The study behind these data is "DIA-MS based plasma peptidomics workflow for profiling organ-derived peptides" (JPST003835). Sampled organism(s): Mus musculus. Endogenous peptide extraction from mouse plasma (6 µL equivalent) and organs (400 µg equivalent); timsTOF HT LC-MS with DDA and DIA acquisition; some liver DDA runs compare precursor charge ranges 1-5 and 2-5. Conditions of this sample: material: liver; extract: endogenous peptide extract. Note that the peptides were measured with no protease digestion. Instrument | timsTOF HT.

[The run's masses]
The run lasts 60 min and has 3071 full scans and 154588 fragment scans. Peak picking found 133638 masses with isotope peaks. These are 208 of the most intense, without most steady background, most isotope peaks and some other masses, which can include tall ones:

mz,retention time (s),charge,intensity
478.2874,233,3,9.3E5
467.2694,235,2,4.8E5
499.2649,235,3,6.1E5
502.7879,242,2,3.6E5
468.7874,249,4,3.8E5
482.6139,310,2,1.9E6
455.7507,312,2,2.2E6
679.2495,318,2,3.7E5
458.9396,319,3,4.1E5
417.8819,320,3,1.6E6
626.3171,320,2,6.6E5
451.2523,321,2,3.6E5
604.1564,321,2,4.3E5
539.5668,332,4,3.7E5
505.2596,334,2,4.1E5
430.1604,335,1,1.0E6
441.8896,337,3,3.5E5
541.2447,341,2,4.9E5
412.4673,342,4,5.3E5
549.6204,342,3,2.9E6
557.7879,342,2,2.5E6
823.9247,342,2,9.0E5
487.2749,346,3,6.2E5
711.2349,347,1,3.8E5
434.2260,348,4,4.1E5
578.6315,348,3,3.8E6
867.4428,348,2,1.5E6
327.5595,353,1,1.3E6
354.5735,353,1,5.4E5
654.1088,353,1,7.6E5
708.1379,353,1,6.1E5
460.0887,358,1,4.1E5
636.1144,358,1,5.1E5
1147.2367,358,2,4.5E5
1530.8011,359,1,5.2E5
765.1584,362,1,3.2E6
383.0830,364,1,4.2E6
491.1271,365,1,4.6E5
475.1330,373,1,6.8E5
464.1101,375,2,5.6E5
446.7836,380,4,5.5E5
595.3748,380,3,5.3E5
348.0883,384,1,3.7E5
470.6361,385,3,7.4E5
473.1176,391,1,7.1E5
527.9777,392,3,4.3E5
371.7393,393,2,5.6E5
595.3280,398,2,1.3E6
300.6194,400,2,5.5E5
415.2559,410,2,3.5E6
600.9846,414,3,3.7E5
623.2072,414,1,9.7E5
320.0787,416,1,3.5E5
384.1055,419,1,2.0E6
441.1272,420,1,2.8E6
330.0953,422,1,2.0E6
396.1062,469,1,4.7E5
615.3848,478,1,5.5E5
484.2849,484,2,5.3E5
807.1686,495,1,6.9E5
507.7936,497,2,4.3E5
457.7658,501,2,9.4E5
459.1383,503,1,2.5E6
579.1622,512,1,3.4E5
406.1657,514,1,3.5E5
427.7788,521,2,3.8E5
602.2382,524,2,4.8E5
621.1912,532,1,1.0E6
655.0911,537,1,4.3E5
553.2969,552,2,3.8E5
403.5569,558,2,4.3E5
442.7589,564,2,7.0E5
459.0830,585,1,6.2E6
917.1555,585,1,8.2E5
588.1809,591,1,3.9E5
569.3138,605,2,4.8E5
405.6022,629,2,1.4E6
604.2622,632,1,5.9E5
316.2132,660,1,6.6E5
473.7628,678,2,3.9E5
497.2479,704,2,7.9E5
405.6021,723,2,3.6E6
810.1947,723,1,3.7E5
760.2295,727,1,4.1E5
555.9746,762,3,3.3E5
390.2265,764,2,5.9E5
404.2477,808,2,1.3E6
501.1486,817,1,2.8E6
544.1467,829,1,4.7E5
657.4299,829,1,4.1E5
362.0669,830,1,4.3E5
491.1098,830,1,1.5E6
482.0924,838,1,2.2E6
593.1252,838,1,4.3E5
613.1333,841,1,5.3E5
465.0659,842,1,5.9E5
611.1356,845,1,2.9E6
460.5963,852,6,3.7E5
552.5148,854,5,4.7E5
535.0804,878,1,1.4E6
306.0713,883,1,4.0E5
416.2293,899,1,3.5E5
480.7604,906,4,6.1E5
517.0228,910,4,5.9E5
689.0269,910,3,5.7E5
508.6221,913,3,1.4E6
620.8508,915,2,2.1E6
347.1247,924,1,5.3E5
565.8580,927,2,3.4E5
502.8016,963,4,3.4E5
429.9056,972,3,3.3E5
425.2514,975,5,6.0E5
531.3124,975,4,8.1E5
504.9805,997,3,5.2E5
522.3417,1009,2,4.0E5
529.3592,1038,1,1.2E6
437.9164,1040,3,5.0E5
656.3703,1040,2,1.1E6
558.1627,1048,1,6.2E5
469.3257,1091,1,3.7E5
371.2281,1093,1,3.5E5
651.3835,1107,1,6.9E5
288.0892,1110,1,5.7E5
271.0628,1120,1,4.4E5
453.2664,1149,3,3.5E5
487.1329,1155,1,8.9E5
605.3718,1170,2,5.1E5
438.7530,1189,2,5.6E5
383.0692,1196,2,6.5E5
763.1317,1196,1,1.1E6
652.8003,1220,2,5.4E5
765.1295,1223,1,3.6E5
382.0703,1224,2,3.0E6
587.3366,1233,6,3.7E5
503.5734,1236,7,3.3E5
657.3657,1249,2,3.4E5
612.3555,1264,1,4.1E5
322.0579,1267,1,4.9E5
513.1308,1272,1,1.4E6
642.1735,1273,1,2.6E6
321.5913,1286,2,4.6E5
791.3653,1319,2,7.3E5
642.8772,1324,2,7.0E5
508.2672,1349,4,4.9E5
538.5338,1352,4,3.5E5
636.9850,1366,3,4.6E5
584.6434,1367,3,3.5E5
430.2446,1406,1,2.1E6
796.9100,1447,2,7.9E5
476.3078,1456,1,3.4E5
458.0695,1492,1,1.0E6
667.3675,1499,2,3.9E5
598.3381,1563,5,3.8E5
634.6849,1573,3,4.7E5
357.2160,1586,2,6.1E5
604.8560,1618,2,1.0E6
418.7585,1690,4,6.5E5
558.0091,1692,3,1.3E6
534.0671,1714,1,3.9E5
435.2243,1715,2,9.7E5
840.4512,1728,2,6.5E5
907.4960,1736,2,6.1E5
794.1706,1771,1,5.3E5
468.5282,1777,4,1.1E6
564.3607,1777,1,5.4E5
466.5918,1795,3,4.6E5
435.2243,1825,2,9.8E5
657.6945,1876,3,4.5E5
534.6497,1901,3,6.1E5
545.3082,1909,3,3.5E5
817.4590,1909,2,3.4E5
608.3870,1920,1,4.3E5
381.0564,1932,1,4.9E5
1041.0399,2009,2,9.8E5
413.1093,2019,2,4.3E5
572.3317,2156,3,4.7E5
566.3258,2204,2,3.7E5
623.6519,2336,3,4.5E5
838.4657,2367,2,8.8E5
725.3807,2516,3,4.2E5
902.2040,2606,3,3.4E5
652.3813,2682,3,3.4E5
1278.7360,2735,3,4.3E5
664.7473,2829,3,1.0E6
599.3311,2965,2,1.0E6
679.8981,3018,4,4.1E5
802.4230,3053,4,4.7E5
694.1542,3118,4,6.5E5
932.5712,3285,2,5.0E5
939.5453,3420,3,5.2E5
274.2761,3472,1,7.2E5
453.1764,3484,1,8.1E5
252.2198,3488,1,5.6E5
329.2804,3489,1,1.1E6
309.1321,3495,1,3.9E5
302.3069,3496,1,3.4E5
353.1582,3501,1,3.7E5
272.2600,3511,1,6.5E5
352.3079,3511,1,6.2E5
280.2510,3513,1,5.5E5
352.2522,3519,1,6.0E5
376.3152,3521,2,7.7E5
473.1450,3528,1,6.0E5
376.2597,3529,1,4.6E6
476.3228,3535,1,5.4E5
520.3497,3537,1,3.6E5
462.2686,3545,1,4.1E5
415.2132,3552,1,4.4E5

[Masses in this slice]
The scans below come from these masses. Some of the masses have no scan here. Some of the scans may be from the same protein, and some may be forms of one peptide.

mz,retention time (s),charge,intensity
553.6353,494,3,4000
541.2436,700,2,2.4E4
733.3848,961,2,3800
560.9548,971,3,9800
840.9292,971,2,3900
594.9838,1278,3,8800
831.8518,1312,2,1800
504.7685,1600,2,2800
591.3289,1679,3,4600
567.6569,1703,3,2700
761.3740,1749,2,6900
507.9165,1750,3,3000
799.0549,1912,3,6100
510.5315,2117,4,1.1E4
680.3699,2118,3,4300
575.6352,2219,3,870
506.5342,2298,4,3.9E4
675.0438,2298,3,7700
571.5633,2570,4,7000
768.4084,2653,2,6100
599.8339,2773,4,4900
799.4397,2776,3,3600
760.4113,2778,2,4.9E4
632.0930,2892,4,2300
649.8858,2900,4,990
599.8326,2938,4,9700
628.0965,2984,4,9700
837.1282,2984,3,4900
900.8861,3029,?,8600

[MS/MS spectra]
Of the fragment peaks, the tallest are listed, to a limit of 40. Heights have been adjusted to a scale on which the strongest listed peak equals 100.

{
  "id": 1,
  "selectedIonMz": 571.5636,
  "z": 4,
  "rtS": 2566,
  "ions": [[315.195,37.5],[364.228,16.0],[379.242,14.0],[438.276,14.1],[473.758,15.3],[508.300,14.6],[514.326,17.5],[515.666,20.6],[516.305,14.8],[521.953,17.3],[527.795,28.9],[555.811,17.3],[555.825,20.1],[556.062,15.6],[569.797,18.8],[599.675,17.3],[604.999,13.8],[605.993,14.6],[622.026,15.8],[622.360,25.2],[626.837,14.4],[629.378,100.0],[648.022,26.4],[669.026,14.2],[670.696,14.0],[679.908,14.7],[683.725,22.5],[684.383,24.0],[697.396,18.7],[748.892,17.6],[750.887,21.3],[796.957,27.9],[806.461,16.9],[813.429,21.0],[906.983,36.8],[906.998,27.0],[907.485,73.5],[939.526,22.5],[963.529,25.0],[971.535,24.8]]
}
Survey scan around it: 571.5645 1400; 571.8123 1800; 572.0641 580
Sequence: PM(ox)ILGYWNVRGLTHPIRML
Confidence: 60%
Close rivals: none found
Fragment assignments: 315.195 -> y5++ | 604.999 -> y15+++ | 629.378 -> y5+ | 750.887 -> b13-NH3++ | 796.957 -> y13++ | 813.429 -> b7-CH4SO+ | 906.983 -> y15++ | 907.485 -> y15++ isotope | 963.529 -> y16++

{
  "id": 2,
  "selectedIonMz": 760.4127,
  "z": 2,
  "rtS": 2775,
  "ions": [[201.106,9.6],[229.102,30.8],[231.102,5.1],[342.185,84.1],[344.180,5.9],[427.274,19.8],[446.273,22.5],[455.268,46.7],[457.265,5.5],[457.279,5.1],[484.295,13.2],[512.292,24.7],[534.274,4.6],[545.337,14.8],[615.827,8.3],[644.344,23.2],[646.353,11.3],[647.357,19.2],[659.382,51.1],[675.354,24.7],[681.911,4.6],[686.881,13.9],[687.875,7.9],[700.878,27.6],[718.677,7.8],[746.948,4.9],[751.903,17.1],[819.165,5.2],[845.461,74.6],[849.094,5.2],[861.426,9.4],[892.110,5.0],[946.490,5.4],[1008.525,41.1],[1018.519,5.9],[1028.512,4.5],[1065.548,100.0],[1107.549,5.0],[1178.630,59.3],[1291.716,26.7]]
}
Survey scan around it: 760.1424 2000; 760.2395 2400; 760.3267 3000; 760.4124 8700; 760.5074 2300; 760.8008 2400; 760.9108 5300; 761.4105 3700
Sequence: PMILGYWNVRGLT
Confidence: 99%
Close rivals: none found
Fragment assignments: 201.106 -> a2+ | 229.102 -> b2+ | 342.185 -> b3+ | 427.274 -> a4+ | 446.273 -> y4+ | 455.268 -> b4+ | 484.295 -> a5+ | 512.292 -> b5+ | 545.337 -> y5+ | 615.827 -> b10++ | 644.344 -> b11++ | 647.357 -> a6+ | 659.382 -> y6+ | 675.354 -> b6+ | 700.878 -> b12++ | 751.903 -> precursor-NH3++ | 845.461 -> y7+ | 861.426 -> b7+ | 1008.525 -> y8+ | 1065.548 -> y9+ | 1178.630 -> y10+ | 1291.716 -> y11+

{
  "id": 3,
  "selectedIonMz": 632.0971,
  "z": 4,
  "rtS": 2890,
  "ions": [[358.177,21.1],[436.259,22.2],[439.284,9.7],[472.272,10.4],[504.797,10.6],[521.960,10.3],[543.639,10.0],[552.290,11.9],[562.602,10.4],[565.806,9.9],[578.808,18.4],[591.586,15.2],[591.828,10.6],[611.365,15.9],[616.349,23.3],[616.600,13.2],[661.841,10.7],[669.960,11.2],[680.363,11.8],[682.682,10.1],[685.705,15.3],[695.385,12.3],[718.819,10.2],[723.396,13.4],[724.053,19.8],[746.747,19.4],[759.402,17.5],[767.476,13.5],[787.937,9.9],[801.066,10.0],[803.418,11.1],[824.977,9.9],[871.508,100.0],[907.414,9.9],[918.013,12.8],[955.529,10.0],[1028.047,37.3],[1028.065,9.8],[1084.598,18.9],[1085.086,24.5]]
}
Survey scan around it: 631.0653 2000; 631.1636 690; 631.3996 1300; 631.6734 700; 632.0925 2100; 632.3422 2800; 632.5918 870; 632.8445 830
Sequence: PM(ox)ILGYWNVRGLTHPIRMLLE
Confidence: 90%
Close rivals: none found
Fragment assignments: 358.177 -> b3+ | 436.259 -> y7++ | 504.797 -> y8++ | 552.290 -> b14+++ | 685.705 -> y17+++ | 723.396 -> y18+++ | 759.402 -> b13++ | 824.977 -> y14++ | 871.508 -> y7+ | 918.013 -> y15++ | 1028.047 -> y17++ | 1084.598 -> y18++

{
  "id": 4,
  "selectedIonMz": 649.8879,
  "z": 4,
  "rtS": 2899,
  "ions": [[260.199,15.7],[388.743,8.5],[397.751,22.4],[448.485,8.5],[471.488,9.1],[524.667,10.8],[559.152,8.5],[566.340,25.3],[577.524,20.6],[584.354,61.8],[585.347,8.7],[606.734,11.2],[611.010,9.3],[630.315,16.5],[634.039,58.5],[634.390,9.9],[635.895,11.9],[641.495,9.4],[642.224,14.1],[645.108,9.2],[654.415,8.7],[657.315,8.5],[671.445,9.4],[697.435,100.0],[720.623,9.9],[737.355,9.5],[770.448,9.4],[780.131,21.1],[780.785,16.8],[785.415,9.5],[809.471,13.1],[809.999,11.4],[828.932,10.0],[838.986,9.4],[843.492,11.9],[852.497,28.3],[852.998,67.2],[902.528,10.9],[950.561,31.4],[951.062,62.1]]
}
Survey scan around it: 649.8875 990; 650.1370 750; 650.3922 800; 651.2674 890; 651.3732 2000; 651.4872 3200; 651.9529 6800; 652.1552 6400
Sequence: NRLVTLPVSFAQLKNLKWLDLK
Confidence: 90%
Close rivals: none found
Fragment assignments: 260.199 -> y2+ | 388.743 -> b7-H2O++ | 397.751 -> b7++ | 566.340 -> b5-H2O+ | 584.354 -> b5+ | 634.039 -> y16+++ | 635.895 -> y10++ | 697.435 -> b6+ | 843.492 -> y14-H2O++ | 852.497 -> y14++ | 950.561 -> y16++ | 951.062 -> y16++ isotope

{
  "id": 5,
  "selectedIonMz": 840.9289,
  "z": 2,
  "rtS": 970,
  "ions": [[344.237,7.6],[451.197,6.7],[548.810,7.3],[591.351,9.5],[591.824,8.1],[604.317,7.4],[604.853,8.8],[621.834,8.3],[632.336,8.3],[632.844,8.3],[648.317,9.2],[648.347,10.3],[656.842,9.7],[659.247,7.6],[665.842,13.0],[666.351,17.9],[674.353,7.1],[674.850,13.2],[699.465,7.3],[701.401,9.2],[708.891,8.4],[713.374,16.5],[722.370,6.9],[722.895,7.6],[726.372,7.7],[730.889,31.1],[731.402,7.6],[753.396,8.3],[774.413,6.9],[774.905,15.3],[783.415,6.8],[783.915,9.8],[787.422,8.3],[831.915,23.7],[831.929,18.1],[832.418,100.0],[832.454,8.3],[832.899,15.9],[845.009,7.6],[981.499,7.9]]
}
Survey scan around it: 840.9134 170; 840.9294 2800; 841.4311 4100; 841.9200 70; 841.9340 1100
Sequence: QTQKSKPVFSESLSD
Confidence: 90%
Close rivals: none found
Fragment assignments: 621.834 -> b11-H2O++ | 665.842 -> b12-NH3++ | 674.353 -> b12++ | 701.401 -> b6+ | 722.370 -> b13-NH3++ | 726.372 -> y13++ | 730.889 -> b13++ | 774.413 -> b14++ | 831.915 -> precursor-H2O++ | 832.418 -> precursor-NH3++

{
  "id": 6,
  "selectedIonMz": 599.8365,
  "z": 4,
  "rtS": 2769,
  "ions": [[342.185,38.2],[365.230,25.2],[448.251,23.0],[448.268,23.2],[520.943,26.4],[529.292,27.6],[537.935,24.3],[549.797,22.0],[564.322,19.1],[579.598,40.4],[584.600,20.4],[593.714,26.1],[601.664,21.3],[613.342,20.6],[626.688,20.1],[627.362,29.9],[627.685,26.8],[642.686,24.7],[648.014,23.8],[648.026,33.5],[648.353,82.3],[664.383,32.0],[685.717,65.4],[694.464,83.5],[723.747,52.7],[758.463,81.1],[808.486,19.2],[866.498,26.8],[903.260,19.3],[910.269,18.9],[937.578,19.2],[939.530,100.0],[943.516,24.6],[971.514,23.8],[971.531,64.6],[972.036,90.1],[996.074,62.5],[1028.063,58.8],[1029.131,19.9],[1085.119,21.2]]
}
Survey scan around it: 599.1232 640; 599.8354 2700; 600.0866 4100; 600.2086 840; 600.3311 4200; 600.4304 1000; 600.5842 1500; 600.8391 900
Sequence: PMILGYWNVRGLTHPIRM(ox)LL
Confidence: 60%
Close rivals: none found
Fragment assignments: 342.185 -> b3+ | 448.268 -> y7++ | 627.362 -> internal-PIRM(ox)L | 648.026 -> y16+++ | 685.717 -> y17+++ | 694.464 -> y6-CH4SO+ | 758.463 -> y6+ | 939.530 -> y16-CH4SO++ | 971.531 -> y16++ | 972.036 -> y16++ isotope | 996.074 -> y17-CH4SO++ | 1028.063 -> y17++

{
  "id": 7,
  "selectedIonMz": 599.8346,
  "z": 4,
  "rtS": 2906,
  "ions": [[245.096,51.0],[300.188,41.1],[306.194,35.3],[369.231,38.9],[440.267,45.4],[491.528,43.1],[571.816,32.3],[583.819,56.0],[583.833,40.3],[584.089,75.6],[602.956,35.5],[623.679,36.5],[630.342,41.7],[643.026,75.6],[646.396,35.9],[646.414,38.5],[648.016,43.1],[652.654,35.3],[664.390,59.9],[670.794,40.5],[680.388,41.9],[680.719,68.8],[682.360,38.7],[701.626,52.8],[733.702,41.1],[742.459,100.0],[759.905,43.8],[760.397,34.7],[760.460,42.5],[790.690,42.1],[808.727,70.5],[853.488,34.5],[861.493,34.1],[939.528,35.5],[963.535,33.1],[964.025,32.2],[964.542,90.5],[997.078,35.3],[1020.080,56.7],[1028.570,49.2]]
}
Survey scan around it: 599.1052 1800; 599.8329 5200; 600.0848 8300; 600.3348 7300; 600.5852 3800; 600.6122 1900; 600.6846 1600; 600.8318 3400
Compared with scan 3, this peptide measures about 129.05 Da lighter. Shifted by that mass, divided by the ion's charge: that scan's y7+ to 742.459 (y6+ here), y8++ to 440.267 (y7++ here), y14++ to 760.460 (y13++ here), y15++ to 853.488 (y14++ here), y17++ to 963.535 (y16++ here).
Sequence: PM(ox)ILGYWNVRGLTHPIRMLL
Confidence: 90%
Close rivals: none found
Fragment assignments: 245.096 -> b2+ | 440.267 -> y7++ | 583.833 -> precursor-CH4SO++++ | 584.089 -> precursor-CH4SO++++ isotope | 623.679 -> y15+++ | 680.388 -> y17+++ | 680.719 -> y17+++ isotope | 742.459 -> y6+ | 760.460 -> y13++ | 853.488 -> y14++ | 963.535 -> y16++ | 1020.080 -> y17++

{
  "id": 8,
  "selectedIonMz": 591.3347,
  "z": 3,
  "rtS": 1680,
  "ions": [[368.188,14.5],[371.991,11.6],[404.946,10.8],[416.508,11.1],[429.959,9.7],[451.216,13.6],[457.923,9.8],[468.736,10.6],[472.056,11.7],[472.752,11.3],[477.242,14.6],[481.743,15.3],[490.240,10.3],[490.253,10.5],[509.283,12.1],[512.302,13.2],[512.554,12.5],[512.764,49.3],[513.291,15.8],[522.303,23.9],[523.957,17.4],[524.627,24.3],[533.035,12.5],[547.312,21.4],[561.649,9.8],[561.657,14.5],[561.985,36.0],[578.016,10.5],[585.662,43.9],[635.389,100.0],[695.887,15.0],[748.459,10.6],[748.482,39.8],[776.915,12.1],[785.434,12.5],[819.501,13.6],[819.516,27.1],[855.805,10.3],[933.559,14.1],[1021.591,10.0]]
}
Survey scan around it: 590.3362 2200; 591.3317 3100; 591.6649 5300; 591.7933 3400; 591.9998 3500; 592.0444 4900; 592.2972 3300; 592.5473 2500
Sequence: GSHKITQSNAILRYIA
Confidence: 45%
Close rivals: GSHKITQSNAILRYLA, 45%
The I/L forms fit the peaks equally well.
Fragment assignments (best match): 368.188 -> b7-NH3++ | 468.736 -> b9-NH3++ | 477.242 -> b9++ | 512.764 -> b10++ | 522.303 -> y4+ | 585.662 -> precursor-NH3+++ | 635.389 -> y5+ | 748.482 -> y6+ | 776.915 -> b14-NH3++ | 785.434 -> b14++ | 819.516 -> y7+ | 933.559 -> y8+

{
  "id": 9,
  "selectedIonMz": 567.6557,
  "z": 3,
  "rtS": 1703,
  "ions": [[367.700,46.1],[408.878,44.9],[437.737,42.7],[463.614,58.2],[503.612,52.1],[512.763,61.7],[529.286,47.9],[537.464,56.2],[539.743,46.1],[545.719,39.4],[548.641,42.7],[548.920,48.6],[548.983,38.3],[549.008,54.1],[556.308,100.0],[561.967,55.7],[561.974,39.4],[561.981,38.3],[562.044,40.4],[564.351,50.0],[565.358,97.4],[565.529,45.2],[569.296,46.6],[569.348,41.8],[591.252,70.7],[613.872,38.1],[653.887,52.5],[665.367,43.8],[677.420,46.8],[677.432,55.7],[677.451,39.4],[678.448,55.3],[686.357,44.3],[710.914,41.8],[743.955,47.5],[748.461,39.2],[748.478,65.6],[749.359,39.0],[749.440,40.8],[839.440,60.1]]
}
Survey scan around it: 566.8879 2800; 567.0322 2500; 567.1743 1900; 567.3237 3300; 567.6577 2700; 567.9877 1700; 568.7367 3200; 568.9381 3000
Sequence: GSHKITQSNAILRYI
Confidence: 45%
Close rivals: GSHKITQSNAILRYL, 45%
The I/L forms fit the peaks equally well.
Fragment assignments (best match): 367.700 -> b7-H2O++ | 512.763 -> b10++ | 561.981 -> precursor-NH3+++ | 564.351 -> y4+ | 569.296 -> b11++ | 677.432 -> y5+ | 748.478 -> y6+ | 839.440 -> b8+

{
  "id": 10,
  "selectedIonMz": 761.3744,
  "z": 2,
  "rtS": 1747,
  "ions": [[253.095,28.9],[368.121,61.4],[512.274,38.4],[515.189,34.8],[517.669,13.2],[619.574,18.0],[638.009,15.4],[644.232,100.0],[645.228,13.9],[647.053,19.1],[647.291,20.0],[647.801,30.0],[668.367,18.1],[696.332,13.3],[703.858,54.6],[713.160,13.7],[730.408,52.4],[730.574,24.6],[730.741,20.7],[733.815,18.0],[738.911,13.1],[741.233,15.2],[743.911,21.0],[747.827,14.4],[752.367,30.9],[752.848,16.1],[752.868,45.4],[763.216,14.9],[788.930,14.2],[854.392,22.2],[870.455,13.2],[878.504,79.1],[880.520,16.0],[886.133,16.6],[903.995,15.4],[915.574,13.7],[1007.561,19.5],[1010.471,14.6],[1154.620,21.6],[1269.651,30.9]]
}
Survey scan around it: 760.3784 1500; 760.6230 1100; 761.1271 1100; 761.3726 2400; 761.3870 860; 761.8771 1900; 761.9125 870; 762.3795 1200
Sequence: DHDFEPLRPGEPI
Confidence: 99%
Close rivals: none found
Fragment assignments: 253.095 -> b2+ | 368.121 -> b3+ | 512.274 -> y5+ | 515.189 -> b4+ | 644.232 -> b5+ | 647.291 -> b11++ | 668.367 -> y6+ | 703.858 -> y12++ | 752.367 -> precursor-H2O++ | 752.848 -> precursor-NH3++ | 752.868 -> precursor-H2O++ isotope | 878.504 -> y8+ | 1007.561 -> y9+ | 1010.471 -> b8+ | 1154.620 -> y10+ | 1269.651 -> y11+

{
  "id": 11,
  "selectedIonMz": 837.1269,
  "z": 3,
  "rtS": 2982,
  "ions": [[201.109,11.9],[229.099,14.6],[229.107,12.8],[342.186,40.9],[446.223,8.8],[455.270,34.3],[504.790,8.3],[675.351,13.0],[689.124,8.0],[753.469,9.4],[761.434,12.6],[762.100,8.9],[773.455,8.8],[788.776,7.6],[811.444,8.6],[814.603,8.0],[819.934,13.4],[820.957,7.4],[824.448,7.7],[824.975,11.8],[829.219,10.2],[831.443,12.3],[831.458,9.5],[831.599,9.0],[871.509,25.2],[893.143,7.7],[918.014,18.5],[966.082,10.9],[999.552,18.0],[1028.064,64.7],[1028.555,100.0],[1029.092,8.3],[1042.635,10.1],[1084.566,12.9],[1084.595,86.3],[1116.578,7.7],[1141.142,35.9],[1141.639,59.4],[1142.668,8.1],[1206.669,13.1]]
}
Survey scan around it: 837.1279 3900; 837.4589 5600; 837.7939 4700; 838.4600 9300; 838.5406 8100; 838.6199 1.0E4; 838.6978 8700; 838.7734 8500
Against scan 3, this peptide measures about 16.00 Da lighter. Recurring here: scan 3's y7+, y8++, y14++, y15++, y17++ and y18++. Moved by the same mass: scan 3's b3+ to 342.186.
Sequence: PMILGYWNVRGLTHPIRMLLE
Confidence: 90%
Close rivals: none found
Fragment assignments: 201.109 -> a2+ | 229.099 -> b2+ | 342.186 -> b3+ | 455.270 -> b4+ | 504.790 -> y8++ | 675.351 -> b6+ | 819.934 -> b14++ | 824.975 -> y14++ | 831.443 -> precursor-NH3+++ | 871.509 -> y7+ | 918.014 -> y15++ | 999.552 -> y16++ | 1028.064 -> y17++ | 1084.595 -> y18++ | 1141.142 -> y19++ | 1141.639 -> y19++ isotope | 1206.669 -> y20++

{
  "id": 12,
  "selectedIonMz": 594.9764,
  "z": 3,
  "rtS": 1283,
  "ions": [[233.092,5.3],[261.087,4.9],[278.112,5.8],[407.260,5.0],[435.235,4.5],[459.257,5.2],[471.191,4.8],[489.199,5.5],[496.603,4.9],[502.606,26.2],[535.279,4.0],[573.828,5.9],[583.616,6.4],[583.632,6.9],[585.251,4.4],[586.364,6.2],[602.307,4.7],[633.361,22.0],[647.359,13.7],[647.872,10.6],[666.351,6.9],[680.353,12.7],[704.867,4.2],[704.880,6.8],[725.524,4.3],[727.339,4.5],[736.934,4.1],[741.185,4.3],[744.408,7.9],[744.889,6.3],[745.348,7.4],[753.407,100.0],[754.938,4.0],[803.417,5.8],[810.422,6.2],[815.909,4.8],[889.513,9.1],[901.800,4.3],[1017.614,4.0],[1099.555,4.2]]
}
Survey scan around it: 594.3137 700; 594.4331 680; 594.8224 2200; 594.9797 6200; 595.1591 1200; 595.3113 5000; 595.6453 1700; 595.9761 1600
Sequence: YNPDFEKQKPEFLK
Confidence: 99%
Close rivals: none found
Fragment assignments: 261.087 -> b2-NH3+ | 278.112 -> b2+ | 407.260 -> y3+ | 489.199 -> internal-PDFE | 502.606 -> y12+++ | 573.828 -> y9++ | 633.361 -> y5+ | 647.359 -> y10++ | 704.880 -> y11++ | 744.408 -> y12-H2O++ | 744.889 -> y12-NH3++ | 745.348 -> internal-PDFEKQ | 753.407 -> y12++ | 810.422 -> y13++ | 889.513 -> y7+ | 1017.614 -> y8+

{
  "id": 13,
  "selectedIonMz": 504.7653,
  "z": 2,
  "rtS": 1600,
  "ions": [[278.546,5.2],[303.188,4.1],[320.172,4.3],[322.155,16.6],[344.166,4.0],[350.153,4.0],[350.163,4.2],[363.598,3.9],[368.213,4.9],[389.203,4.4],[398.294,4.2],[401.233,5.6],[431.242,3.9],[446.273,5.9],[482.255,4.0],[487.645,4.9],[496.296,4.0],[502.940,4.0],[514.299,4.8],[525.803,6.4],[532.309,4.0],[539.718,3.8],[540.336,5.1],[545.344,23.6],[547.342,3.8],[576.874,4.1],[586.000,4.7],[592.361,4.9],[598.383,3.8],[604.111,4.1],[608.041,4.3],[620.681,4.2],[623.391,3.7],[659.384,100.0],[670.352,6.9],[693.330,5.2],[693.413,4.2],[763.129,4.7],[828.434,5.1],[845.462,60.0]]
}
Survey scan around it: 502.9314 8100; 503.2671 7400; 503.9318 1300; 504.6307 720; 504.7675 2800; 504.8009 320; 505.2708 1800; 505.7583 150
Against scan 2, this peptide measures about 511.29 Da lighter. Recurring here: that scan's y4+, y5+, y6+ and y7+.
Sequence: YWNVRGLT
Confidence: 98%
Close rivals: none found
Fragment assignments: 322.155 -> a2+ | 350.153 -> b2+ | 446.273 -> y4+ | 545.344 -> y5+ | 659.384 -> y6+ | 828.434 -> y7-NH3+ | 845.462 -> y7+

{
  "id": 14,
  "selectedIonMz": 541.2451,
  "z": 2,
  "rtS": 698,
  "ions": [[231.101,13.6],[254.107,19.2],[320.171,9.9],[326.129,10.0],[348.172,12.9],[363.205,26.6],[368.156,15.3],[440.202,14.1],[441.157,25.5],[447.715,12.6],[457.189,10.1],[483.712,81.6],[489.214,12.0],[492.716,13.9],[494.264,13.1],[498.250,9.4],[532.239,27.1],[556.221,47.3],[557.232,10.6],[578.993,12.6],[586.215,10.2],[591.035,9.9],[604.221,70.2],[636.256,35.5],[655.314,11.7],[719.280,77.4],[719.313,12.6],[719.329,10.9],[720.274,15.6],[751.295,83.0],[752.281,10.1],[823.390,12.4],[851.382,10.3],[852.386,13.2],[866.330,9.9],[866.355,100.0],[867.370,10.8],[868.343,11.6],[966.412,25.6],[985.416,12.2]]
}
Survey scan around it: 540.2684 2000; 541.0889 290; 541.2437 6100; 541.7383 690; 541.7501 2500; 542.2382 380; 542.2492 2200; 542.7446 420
Sequence: SKFYMGHDP
Confidence: 99%
Close rivals: none found
Fragment assignments: 231.101 -> y2+ | 326.129 -> internal-MGH | 363.205 -> b3+ | 368.156 -> y3+ | 441.157 -> internal-MGHD | 483.712 -> b8++ | 489.214 -> y8-NH3++ | 532.239 -> precursor-H2O++ | 556.221 -> y5+ | 719.280 -> y6+ | 823.390 -> a7+ | 851.382 -> b7+ | 866.355 -> y7+ | 966.412 -> b8+

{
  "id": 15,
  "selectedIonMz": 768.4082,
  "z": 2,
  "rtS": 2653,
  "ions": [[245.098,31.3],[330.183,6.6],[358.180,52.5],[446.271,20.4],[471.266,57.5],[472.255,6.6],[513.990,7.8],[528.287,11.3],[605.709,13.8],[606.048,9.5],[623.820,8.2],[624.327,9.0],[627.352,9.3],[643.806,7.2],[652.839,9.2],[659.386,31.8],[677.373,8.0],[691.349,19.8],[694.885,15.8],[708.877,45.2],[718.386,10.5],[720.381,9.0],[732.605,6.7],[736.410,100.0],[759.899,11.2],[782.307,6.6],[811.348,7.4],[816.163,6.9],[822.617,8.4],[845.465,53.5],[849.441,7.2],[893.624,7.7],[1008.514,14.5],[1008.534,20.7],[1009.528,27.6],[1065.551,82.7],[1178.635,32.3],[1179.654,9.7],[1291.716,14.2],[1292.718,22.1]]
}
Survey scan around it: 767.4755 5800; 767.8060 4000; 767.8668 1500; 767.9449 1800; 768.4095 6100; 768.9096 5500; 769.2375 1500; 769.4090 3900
Compared with scan 2, this peptide measures about 15.99 Da heavier. The peaks in common include that scan's y4+, y6+, y7+, y8+, y9+, y10+ and y11+. Shifted by that mass: scan 2's b2+ to 245.098, b3+ to 358.180, b4+ to 471.266, b5+ to 528.287, b6+ to 691.349.
Sequence: PM(ox)ILGYWNVRGLT
Confidence: 99%
Close rivals: none found
Fragment assignments: 245.098 -> b2+ | 330.183 -> a3+ | 358.180 -> b3+ | 446.271 -> y4+ | 471.266 -> b4+ | 528.287 -> b5+ | 623.820 -> b10++ | 624.327 -> b10++ isotope | 627.352 -> b6-CH4SO+ | 659.386 -> y6+ | 691.349 -> b6+ | 708.877 -> b12++ | 736.410 -> precursor-CH4SO++ | 759.899 -> precursor-NH3++ | 845.465 -> y7+ | 1008.534 -> y8+ | 1065.551 -> y9+ | 1178.635 -> y10+ | 1291.716 -> y11+ | 1292.718 -> y11+ isotope

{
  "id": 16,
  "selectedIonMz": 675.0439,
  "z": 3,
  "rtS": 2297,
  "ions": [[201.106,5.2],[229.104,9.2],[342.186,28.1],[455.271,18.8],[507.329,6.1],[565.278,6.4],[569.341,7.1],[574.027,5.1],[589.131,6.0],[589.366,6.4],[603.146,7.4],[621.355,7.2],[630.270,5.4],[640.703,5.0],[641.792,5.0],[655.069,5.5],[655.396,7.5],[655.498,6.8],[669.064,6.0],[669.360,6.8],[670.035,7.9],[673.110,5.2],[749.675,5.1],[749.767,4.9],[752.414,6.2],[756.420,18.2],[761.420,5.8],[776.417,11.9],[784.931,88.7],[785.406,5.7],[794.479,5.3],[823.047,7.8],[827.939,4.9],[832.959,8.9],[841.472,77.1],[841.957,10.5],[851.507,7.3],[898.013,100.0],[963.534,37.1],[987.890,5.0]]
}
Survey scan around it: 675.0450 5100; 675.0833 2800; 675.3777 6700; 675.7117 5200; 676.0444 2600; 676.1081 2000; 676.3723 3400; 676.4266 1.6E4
Against scan 11, this peptide measures about 486.25 Da lighter. Shared peaks include scan 11's b2+, b3+ and b4+. Shifted by that mass, divided by the ion's charge: scan 11's y16++ to 756.420 (y12++ here), y17++ to 784.931 (y13++ here), y18++ to 841.472 (y14++ here), y19++ to 898.013 (y15++ here), y20++ to 963.534 (y16++ here).
Sequence: PMILGYWNVRGLTHPIR
Confidence: 90%
Close rivals: none found
Fragment assignments: 201.106 -> a2+ | 229.104 -> b2+ | 342.186 -> b3+ | 455.271 -> b4+ | 756.420 -> y12++ | 776.417 -> y13-NH3++ | 784.931 -> y13++ | 832.959 -> y14-NH3++ | 841.472 -> y14++ | 898.013 -> y15++ | 963.534 -> y16++

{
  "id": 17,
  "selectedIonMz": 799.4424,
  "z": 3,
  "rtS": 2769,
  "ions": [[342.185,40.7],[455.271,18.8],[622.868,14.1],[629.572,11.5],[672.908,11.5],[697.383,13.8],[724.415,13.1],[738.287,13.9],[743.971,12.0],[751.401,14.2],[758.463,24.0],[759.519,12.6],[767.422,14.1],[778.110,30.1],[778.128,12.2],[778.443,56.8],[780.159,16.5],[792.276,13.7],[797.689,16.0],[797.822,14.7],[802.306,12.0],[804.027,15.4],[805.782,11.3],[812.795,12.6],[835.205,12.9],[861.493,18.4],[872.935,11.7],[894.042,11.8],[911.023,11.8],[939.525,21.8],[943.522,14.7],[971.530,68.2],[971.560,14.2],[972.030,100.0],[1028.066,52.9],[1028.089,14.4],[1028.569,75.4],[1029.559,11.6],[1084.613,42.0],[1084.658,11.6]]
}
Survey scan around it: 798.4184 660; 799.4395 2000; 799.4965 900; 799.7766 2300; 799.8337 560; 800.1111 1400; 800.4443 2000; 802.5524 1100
Relative to scan 11, the neutral mass is about 113.05 Da lighter. Shared peaks include that scan's b3+ and b4+. Moved by the same mass, divided by the ion's charge: scan 11's y7+ to 758.463 (y6+ here), y15++ to 861.493 (y14++ here), y17++ to 971.530 (y16++ here), y18++ to 1028.066 (y17++ here), y19++ to 1084.613 (y18++ here).
Sequence: PMILGYWNVRGLTHPIRM(ox)LL
Confidence: 90%
Close rivals: none found
Fragment assignments: 342.185 -> b3+ | 455.271 -> b4+ | 751.401 -> b13++ | 758.463 -> y6+ | 778.110 -> precursor-CH4SO+++ | 778.443 -> precursor-CH4SO+++ isotope | 861.493 -> y14++ | 939.525 -> y16-CH4SO++ | 971.530 -> y16++ | 972.030 -> y16++ isotope | 1028.066 -> y17++ | 1028.569 -> y17++ isotope | 1084.613 -> y18++

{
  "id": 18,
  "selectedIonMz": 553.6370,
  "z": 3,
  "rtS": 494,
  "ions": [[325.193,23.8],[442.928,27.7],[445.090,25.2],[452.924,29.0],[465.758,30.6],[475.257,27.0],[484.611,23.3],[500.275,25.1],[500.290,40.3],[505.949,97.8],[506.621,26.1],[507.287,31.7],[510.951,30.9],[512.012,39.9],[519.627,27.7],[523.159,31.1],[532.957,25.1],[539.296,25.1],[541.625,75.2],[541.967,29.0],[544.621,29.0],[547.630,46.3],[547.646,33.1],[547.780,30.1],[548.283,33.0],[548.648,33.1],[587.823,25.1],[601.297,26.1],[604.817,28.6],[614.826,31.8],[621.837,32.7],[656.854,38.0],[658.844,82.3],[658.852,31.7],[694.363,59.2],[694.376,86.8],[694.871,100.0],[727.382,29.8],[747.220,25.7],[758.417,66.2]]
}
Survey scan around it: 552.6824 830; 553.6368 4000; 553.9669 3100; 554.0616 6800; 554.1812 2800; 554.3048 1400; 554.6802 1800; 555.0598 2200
Sequence: (ac)-TKAGSKGGNLRDKLDG
Confidence: 90%
Close rivals: none found
Fragment assignments: 325.193 -> b3-H2O+ | 465.758 -> y8++ | 505.949 -> y15+++ | 547.630 -> precursor-H2O+++ | 621.837 -> y12-NH3++ | 658.852 -> y13++ | 694.363 -> y14++ | 694.871 -> y14++ isotope | 758.417 -> y15++

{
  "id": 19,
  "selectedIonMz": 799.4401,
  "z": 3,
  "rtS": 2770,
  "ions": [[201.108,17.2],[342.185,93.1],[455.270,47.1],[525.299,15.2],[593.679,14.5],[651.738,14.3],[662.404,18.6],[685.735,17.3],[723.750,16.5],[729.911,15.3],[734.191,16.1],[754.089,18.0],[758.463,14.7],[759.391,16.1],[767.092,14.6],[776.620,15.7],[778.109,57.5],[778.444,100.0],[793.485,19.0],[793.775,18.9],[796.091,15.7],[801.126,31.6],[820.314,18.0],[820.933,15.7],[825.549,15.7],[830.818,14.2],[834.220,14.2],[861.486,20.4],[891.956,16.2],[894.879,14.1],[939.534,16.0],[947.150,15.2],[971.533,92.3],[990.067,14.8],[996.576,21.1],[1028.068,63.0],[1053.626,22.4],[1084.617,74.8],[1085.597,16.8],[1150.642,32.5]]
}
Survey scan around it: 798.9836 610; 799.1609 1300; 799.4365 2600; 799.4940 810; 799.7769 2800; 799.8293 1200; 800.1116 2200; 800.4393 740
The same precursor as scan 17 and at about the same time. Recurring here: scan 17's b3+, b4+, y6+, y14++, y16++, y17++ and y18++.
Sequence: PMILGYWNVRGLTHPIRM(ox)LL
Confidence: 90%
Close rivals: none found
Fragment assignments: 201.108 -> a2+ | 342.185 -> b3+ | 455.270 -> b4+ | 758.463 -> y6+ | 767.092 -> y19+++ | 778.109 -> precursor-CH4SO+++ | 778.444 -> precursor-CH4SO+++ isotope | 793.775 -> precursor-NH3+++ | 861.486 -> y14++ | 939.534 -> y16-CH4SO++ | 971.533 -> y16++ | 996.576 -> y8+ | 1028.068 -> y17++ | 1084.617 -> y18++

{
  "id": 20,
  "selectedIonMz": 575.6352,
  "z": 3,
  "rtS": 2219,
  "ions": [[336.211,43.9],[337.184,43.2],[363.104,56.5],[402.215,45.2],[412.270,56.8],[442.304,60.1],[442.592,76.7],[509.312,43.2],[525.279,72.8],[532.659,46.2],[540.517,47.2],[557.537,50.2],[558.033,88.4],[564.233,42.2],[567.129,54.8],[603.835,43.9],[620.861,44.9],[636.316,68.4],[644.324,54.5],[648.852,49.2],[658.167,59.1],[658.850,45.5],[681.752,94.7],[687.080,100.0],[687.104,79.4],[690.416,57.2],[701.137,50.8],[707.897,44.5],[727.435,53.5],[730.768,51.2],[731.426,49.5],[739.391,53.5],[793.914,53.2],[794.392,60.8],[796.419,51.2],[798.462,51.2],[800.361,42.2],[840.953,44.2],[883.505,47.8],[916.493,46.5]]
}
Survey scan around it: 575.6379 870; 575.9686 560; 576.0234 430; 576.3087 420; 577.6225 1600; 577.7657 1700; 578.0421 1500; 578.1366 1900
Sequence: unknown

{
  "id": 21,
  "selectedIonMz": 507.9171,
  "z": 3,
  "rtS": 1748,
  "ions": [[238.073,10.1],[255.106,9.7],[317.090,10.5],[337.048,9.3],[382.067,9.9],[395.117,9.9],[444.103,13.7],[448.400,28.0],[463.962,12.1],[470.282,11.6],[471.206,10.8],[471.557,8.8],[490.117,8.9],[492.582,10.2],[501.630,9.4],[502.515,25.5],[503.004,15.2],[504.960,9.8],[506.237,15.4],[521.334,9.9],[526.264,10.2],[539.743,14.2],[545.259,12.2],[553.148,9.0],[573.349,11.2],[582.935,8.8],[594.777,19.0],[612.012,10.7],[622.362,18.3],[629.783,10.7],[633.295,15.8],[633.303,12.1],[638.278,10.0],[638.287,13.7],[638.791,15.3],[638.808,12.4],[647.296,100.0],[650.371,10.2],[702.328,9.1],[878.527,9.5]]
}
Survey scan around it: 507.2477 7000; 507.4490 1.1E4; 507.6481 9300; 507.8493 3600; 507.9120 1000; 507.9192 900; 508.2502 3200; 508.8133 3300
Sequence: DHDFEPLRPGEPI
Confidence: 60%
Close rivals: none found
Fragment assignments: 545.259 -> b9-H2O++ | 638.287 -> b11-H2O++ | 638.791 -> b11-NH3++ | 647.296 -> b11++ | 650.371 -> y6-H2O+ | 878.527 -> y8+

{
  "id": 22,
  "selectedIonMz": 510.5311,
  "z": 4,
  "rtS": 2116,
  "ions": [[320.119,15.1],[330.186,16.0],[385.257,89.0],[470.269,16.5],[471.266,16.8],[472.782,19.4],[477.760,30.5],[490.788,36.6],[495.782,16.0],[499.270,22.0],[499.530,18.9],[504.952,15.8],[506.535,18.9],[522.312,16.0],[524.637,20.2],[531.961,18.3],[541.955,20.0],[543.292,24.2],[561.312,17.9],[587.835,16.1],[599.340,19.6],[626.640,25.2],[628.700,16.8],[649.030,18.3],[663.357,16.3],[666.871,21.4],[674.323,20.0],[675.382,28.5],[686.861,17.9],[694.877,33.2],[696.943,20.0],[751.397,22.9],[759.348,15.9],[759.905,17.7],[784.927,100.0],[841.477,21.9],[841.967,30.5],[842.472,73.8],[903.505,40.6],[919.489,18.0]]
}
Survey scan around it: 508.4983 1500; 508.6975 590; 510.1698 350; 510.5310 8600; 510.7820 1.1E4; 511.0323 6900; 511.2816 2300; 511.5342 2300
Relative to scan 16, this peptide measures about 15.99 Da heavier. The peaks in common include that scan's y13++ and y14++. Moved by the same mass: scan 16's b4+ to 471.266.
Sequence: PM(ox)ILGYWNVRGLTHPIR
Confidence: 90%
Close rivals: none found
Fragment assignments: 330.186 -> a3+ | 385.257 -> y3+ | 471.266 -> b4+ | 522.312 -> y4+ | 561.312 -> y14+++ | 784.927 -> y13++ | 841.477 -> y14++

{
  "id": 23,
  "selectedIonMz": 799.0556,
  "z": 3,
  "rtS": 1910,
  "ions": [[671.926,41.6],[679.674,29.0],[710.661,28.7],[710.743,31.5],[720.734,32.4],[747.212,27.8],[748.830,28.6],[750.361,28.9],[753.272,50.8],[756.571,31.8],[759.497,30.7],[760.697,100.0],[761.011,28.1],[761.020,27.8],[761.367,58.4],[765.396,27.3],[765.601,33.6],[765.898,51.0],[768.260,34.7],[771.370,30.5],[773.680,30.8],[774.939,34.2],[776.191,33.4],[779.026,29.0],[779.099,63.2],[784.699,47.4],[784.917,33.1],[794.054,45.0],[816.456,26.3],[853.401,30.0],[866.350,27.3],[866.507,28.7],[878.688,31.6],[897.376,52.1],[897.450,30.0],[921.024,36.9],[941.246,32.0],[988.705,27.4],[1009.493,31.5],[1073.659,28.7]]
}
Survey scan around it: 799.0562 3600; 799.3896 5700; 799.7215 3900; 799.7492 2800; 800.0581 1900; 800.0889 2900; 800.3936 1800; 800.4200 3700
Sequence: ETETPRPKDFLSKFYMGHDP
Confidence: 60%
Close rivals: none found
Fragment assignments: 765.396 -> b13++ | 866.350 -> y7+ | 1009.493 -> y17-H2O++

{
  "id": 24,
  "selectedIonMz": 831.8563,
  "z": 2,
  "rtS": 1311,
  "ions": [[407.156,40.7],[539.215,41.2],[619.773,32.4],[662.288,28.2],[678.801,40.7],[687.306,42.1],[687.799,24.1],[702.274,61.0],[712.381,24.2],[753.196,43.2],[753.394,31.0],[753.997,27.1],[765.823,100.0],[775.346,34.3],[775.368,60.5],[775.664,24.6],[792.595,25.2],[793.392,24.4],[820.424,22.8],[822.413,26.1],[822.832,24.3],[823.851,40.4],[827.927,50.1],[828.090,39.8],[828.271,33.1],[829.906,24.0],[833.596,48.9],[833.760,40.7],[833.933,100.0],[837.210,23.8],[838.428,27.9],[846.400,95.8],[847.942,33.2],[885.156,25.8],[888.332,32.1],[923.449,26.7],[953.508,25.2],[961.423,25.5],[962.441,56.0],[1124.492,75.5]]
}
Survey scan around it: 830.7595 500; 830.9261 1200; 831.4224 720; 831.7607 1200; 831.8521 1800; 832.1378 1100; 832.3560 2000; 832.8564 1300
Sequence: ATMKDDLADYGGYEGG
Confidence: 90%
Close rivals: none found
Fragment assignments: 407.156 -> y4-H2O+ | 539.215 -> y6+ | 619.773 -> b12++ | 662.288 -> b6+ | 702.274 -> y7+ | 765.823 -> b14++ | 775.368 -> b7+ | 822.832 -> precursor-H2O++ | 846.400 -> b8+ | 888.332 -> y9+ | 961.423 -> b9+ | 1124.492 -> b10+

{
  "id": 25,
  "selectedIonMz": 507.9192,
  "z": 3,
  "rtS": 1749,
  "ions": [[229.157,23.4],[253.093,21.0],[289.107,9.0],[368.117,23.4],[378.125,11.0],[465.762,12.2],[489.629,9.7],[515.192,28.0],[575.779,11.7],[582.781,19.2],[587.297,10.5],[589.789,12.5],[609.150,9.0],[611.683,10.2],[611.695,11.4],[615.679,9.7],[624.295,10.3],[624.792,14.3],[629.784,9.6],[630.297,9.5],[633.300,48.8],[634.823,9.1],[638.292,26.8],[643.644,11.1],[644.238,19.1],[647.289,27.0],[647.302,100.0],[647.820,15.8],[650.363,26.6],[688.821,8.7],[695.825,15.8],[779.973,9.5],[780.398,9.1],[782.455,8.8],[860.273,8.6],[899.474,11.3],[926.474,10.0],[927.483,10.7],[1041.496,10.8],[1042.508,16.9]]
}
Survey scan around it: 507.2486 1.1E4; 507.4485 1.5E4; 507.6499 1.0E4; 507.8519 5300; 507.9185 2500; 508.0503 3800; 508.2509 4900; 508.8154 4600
Same neutral mass as scan 10, at another charge and at about the same time. The peaks in common include scan 10's b2+, b3+, b4+, b5+ and b11++.
Sequence: DHDFEPLRPGEPI
Confidence: 99%
Close rivals: none found
Fragment assignments: 229.157 -> y2+ | 253.093 -> b2+ | 368.117 -> b3+ | 515.192 -> b4+ | 582.781 -> b10++ | 638.292 -> b11-H2O++ | 644.238 -> b5+ | 647.302 -> b11++ | 650.363 -> y6-H2O+ | 695.825 -> b12++

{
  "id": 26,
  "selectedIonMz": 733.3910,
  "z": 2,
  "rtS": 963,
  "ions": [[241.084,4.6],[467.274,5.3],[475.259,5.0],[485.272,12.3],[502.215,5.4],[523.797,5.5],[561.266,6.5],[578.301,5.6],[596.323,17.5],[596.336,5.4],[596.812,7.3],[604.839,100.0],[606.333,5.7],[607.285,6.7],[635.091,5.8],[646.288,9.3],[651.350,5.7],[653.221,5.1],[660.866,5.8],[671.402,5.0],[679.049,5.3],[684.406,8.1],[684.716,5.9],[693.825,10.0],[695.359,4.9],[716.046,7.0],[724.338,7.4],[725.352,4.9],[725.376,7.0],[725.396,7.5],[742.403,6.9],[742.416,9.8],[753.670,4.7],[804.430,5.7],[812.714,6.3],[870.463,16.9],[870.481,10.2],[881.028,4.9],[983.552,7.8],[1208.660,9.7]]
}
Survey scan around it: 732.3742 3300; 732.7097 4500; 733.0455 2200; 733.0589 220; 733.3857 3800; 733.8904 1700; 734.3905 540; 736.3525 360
Sequence: EQPQLQEKPQLQ
Confidence: 90%
Close rivals: none found
Fragment assignments: 241.084 -> b2-NH3+ | 485.272 -> y4+ | 578.301 -> b5-H2O+ | 596.323 -> y10-NH3++ | 596.336 -> y5-NH3+ | 604.839 -> y10++ | 651.350 -> b11-H2O++ | 725.376 -> y6-NH3+ | 742.403 -> y6+ | 870.463 -> y7+ | 983.552 -> y8+ | 1208.660 -> y10+

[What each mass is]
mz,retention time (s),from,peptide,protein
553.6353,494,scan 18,(ac)-TKAGSKGGNLRDKLDG,Lrrc59
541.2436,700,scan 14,SKFYMGHDP,Ndufa6
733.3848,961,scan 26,EQPQLQEKPQLQ,Hsdl2
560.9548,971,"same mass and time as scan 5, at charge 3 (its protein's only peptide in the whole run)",QTQKSKPVFSESLSD,Timm8a1 (rests on one peptide)
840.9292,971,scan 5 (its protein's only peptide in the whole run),QTQKSKPVFSESLSD,Timm8a1 (rests on one peptide)
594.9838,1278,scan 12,YNPDFEKQKPEFLK,Gstm1
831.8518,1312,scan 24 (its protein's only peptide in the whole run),ATMKDDLADYGGYEGG,Eif3j1 (or a close relative) (rests on one peptide)
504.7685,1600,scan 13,YWNVRGLT,Gstm1
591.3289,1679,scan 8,GSHKITQSNAILRYIA (I or L uncertain),Gstm1 (or a close relative)
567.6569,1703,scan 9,GSHKITQSNAILRYI (I or L uncertain),Gstm1 (or a close relative)
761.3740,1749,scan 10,DHDFEPLRPGEPI,Acy3
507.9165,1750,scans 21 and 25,DHDFEPLRPGEPI,Acy3
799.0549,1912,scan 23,ETETPRPKDFLSKFYMGHDP (uncertain),"Ndufa6, if the peptide is right"
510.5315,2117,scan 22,PM(ox)ILGYWNVRGLTHPIR,Gstm1
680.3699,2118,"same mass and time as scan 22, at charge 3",PM(ox)ILGYWNVRGLTHPIR,Gstm1
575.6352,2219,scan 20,unlabelled,-
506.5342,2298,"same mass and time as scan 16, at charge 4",PMILGYWNVRGLTHPIR,Gstm1
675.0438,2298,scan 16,PMILGYWNVRGLTHPIR,Gstm1
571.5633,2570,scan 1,PM(ox)ILGYWNVRGLTHPIRML (uncertain),"Gstm1, if the peptide is right"
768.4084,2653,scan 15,PM(ox)ILGYWNVRGLT,Gstm1
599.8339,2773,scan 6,PMILGYWNVRGLTHPIRM(ox)LL (uncertain),"Gstm1, if the peptide is right"
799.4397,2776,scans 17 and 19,PMILGYWNVRGLTHPIRM(ox)LL,Gstm1
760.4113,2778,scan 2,PMILGYWNVRGLT,Gstm1
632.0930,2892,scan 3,PM(ox)ILGYWNVRGLTHPIRMLLE,Gstm1
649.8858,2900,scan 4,NRLVTLPVSFAQLKNLKWLDLK,Lrrc59
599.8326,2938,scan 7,PM(ox)ILGYWNVRGLTHPIRMLL,Gstm1
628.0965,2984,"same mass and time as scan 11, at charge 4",PMILGYWNVRGLTHPIRMLLE,Gstm1
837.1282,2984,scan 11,PMILGYWNVRGLTHPIRMLLE,Gstm1
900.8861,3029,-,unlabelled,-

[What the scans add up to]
- Scans 2, 3, 7, 8, 9, 11, 12, 13, 15, 16, 17, 19 and 22: 8 peptides of Glutathione S-transferase Mu 1 (Gstm1, P10649). These scans cover residues 2-22, 66-81 and 116-129 of its 218 residues. 2 of the peptides could also come from a close relative. Scans 1 and 6 may belong here too.
- Scans 4 and 18: 2 peptides of Leucine-rich repeat-containing protein 59 (Lrrc59, Q922Q8). These scans cover residues 2-17 and 95-116 of its 307 residues.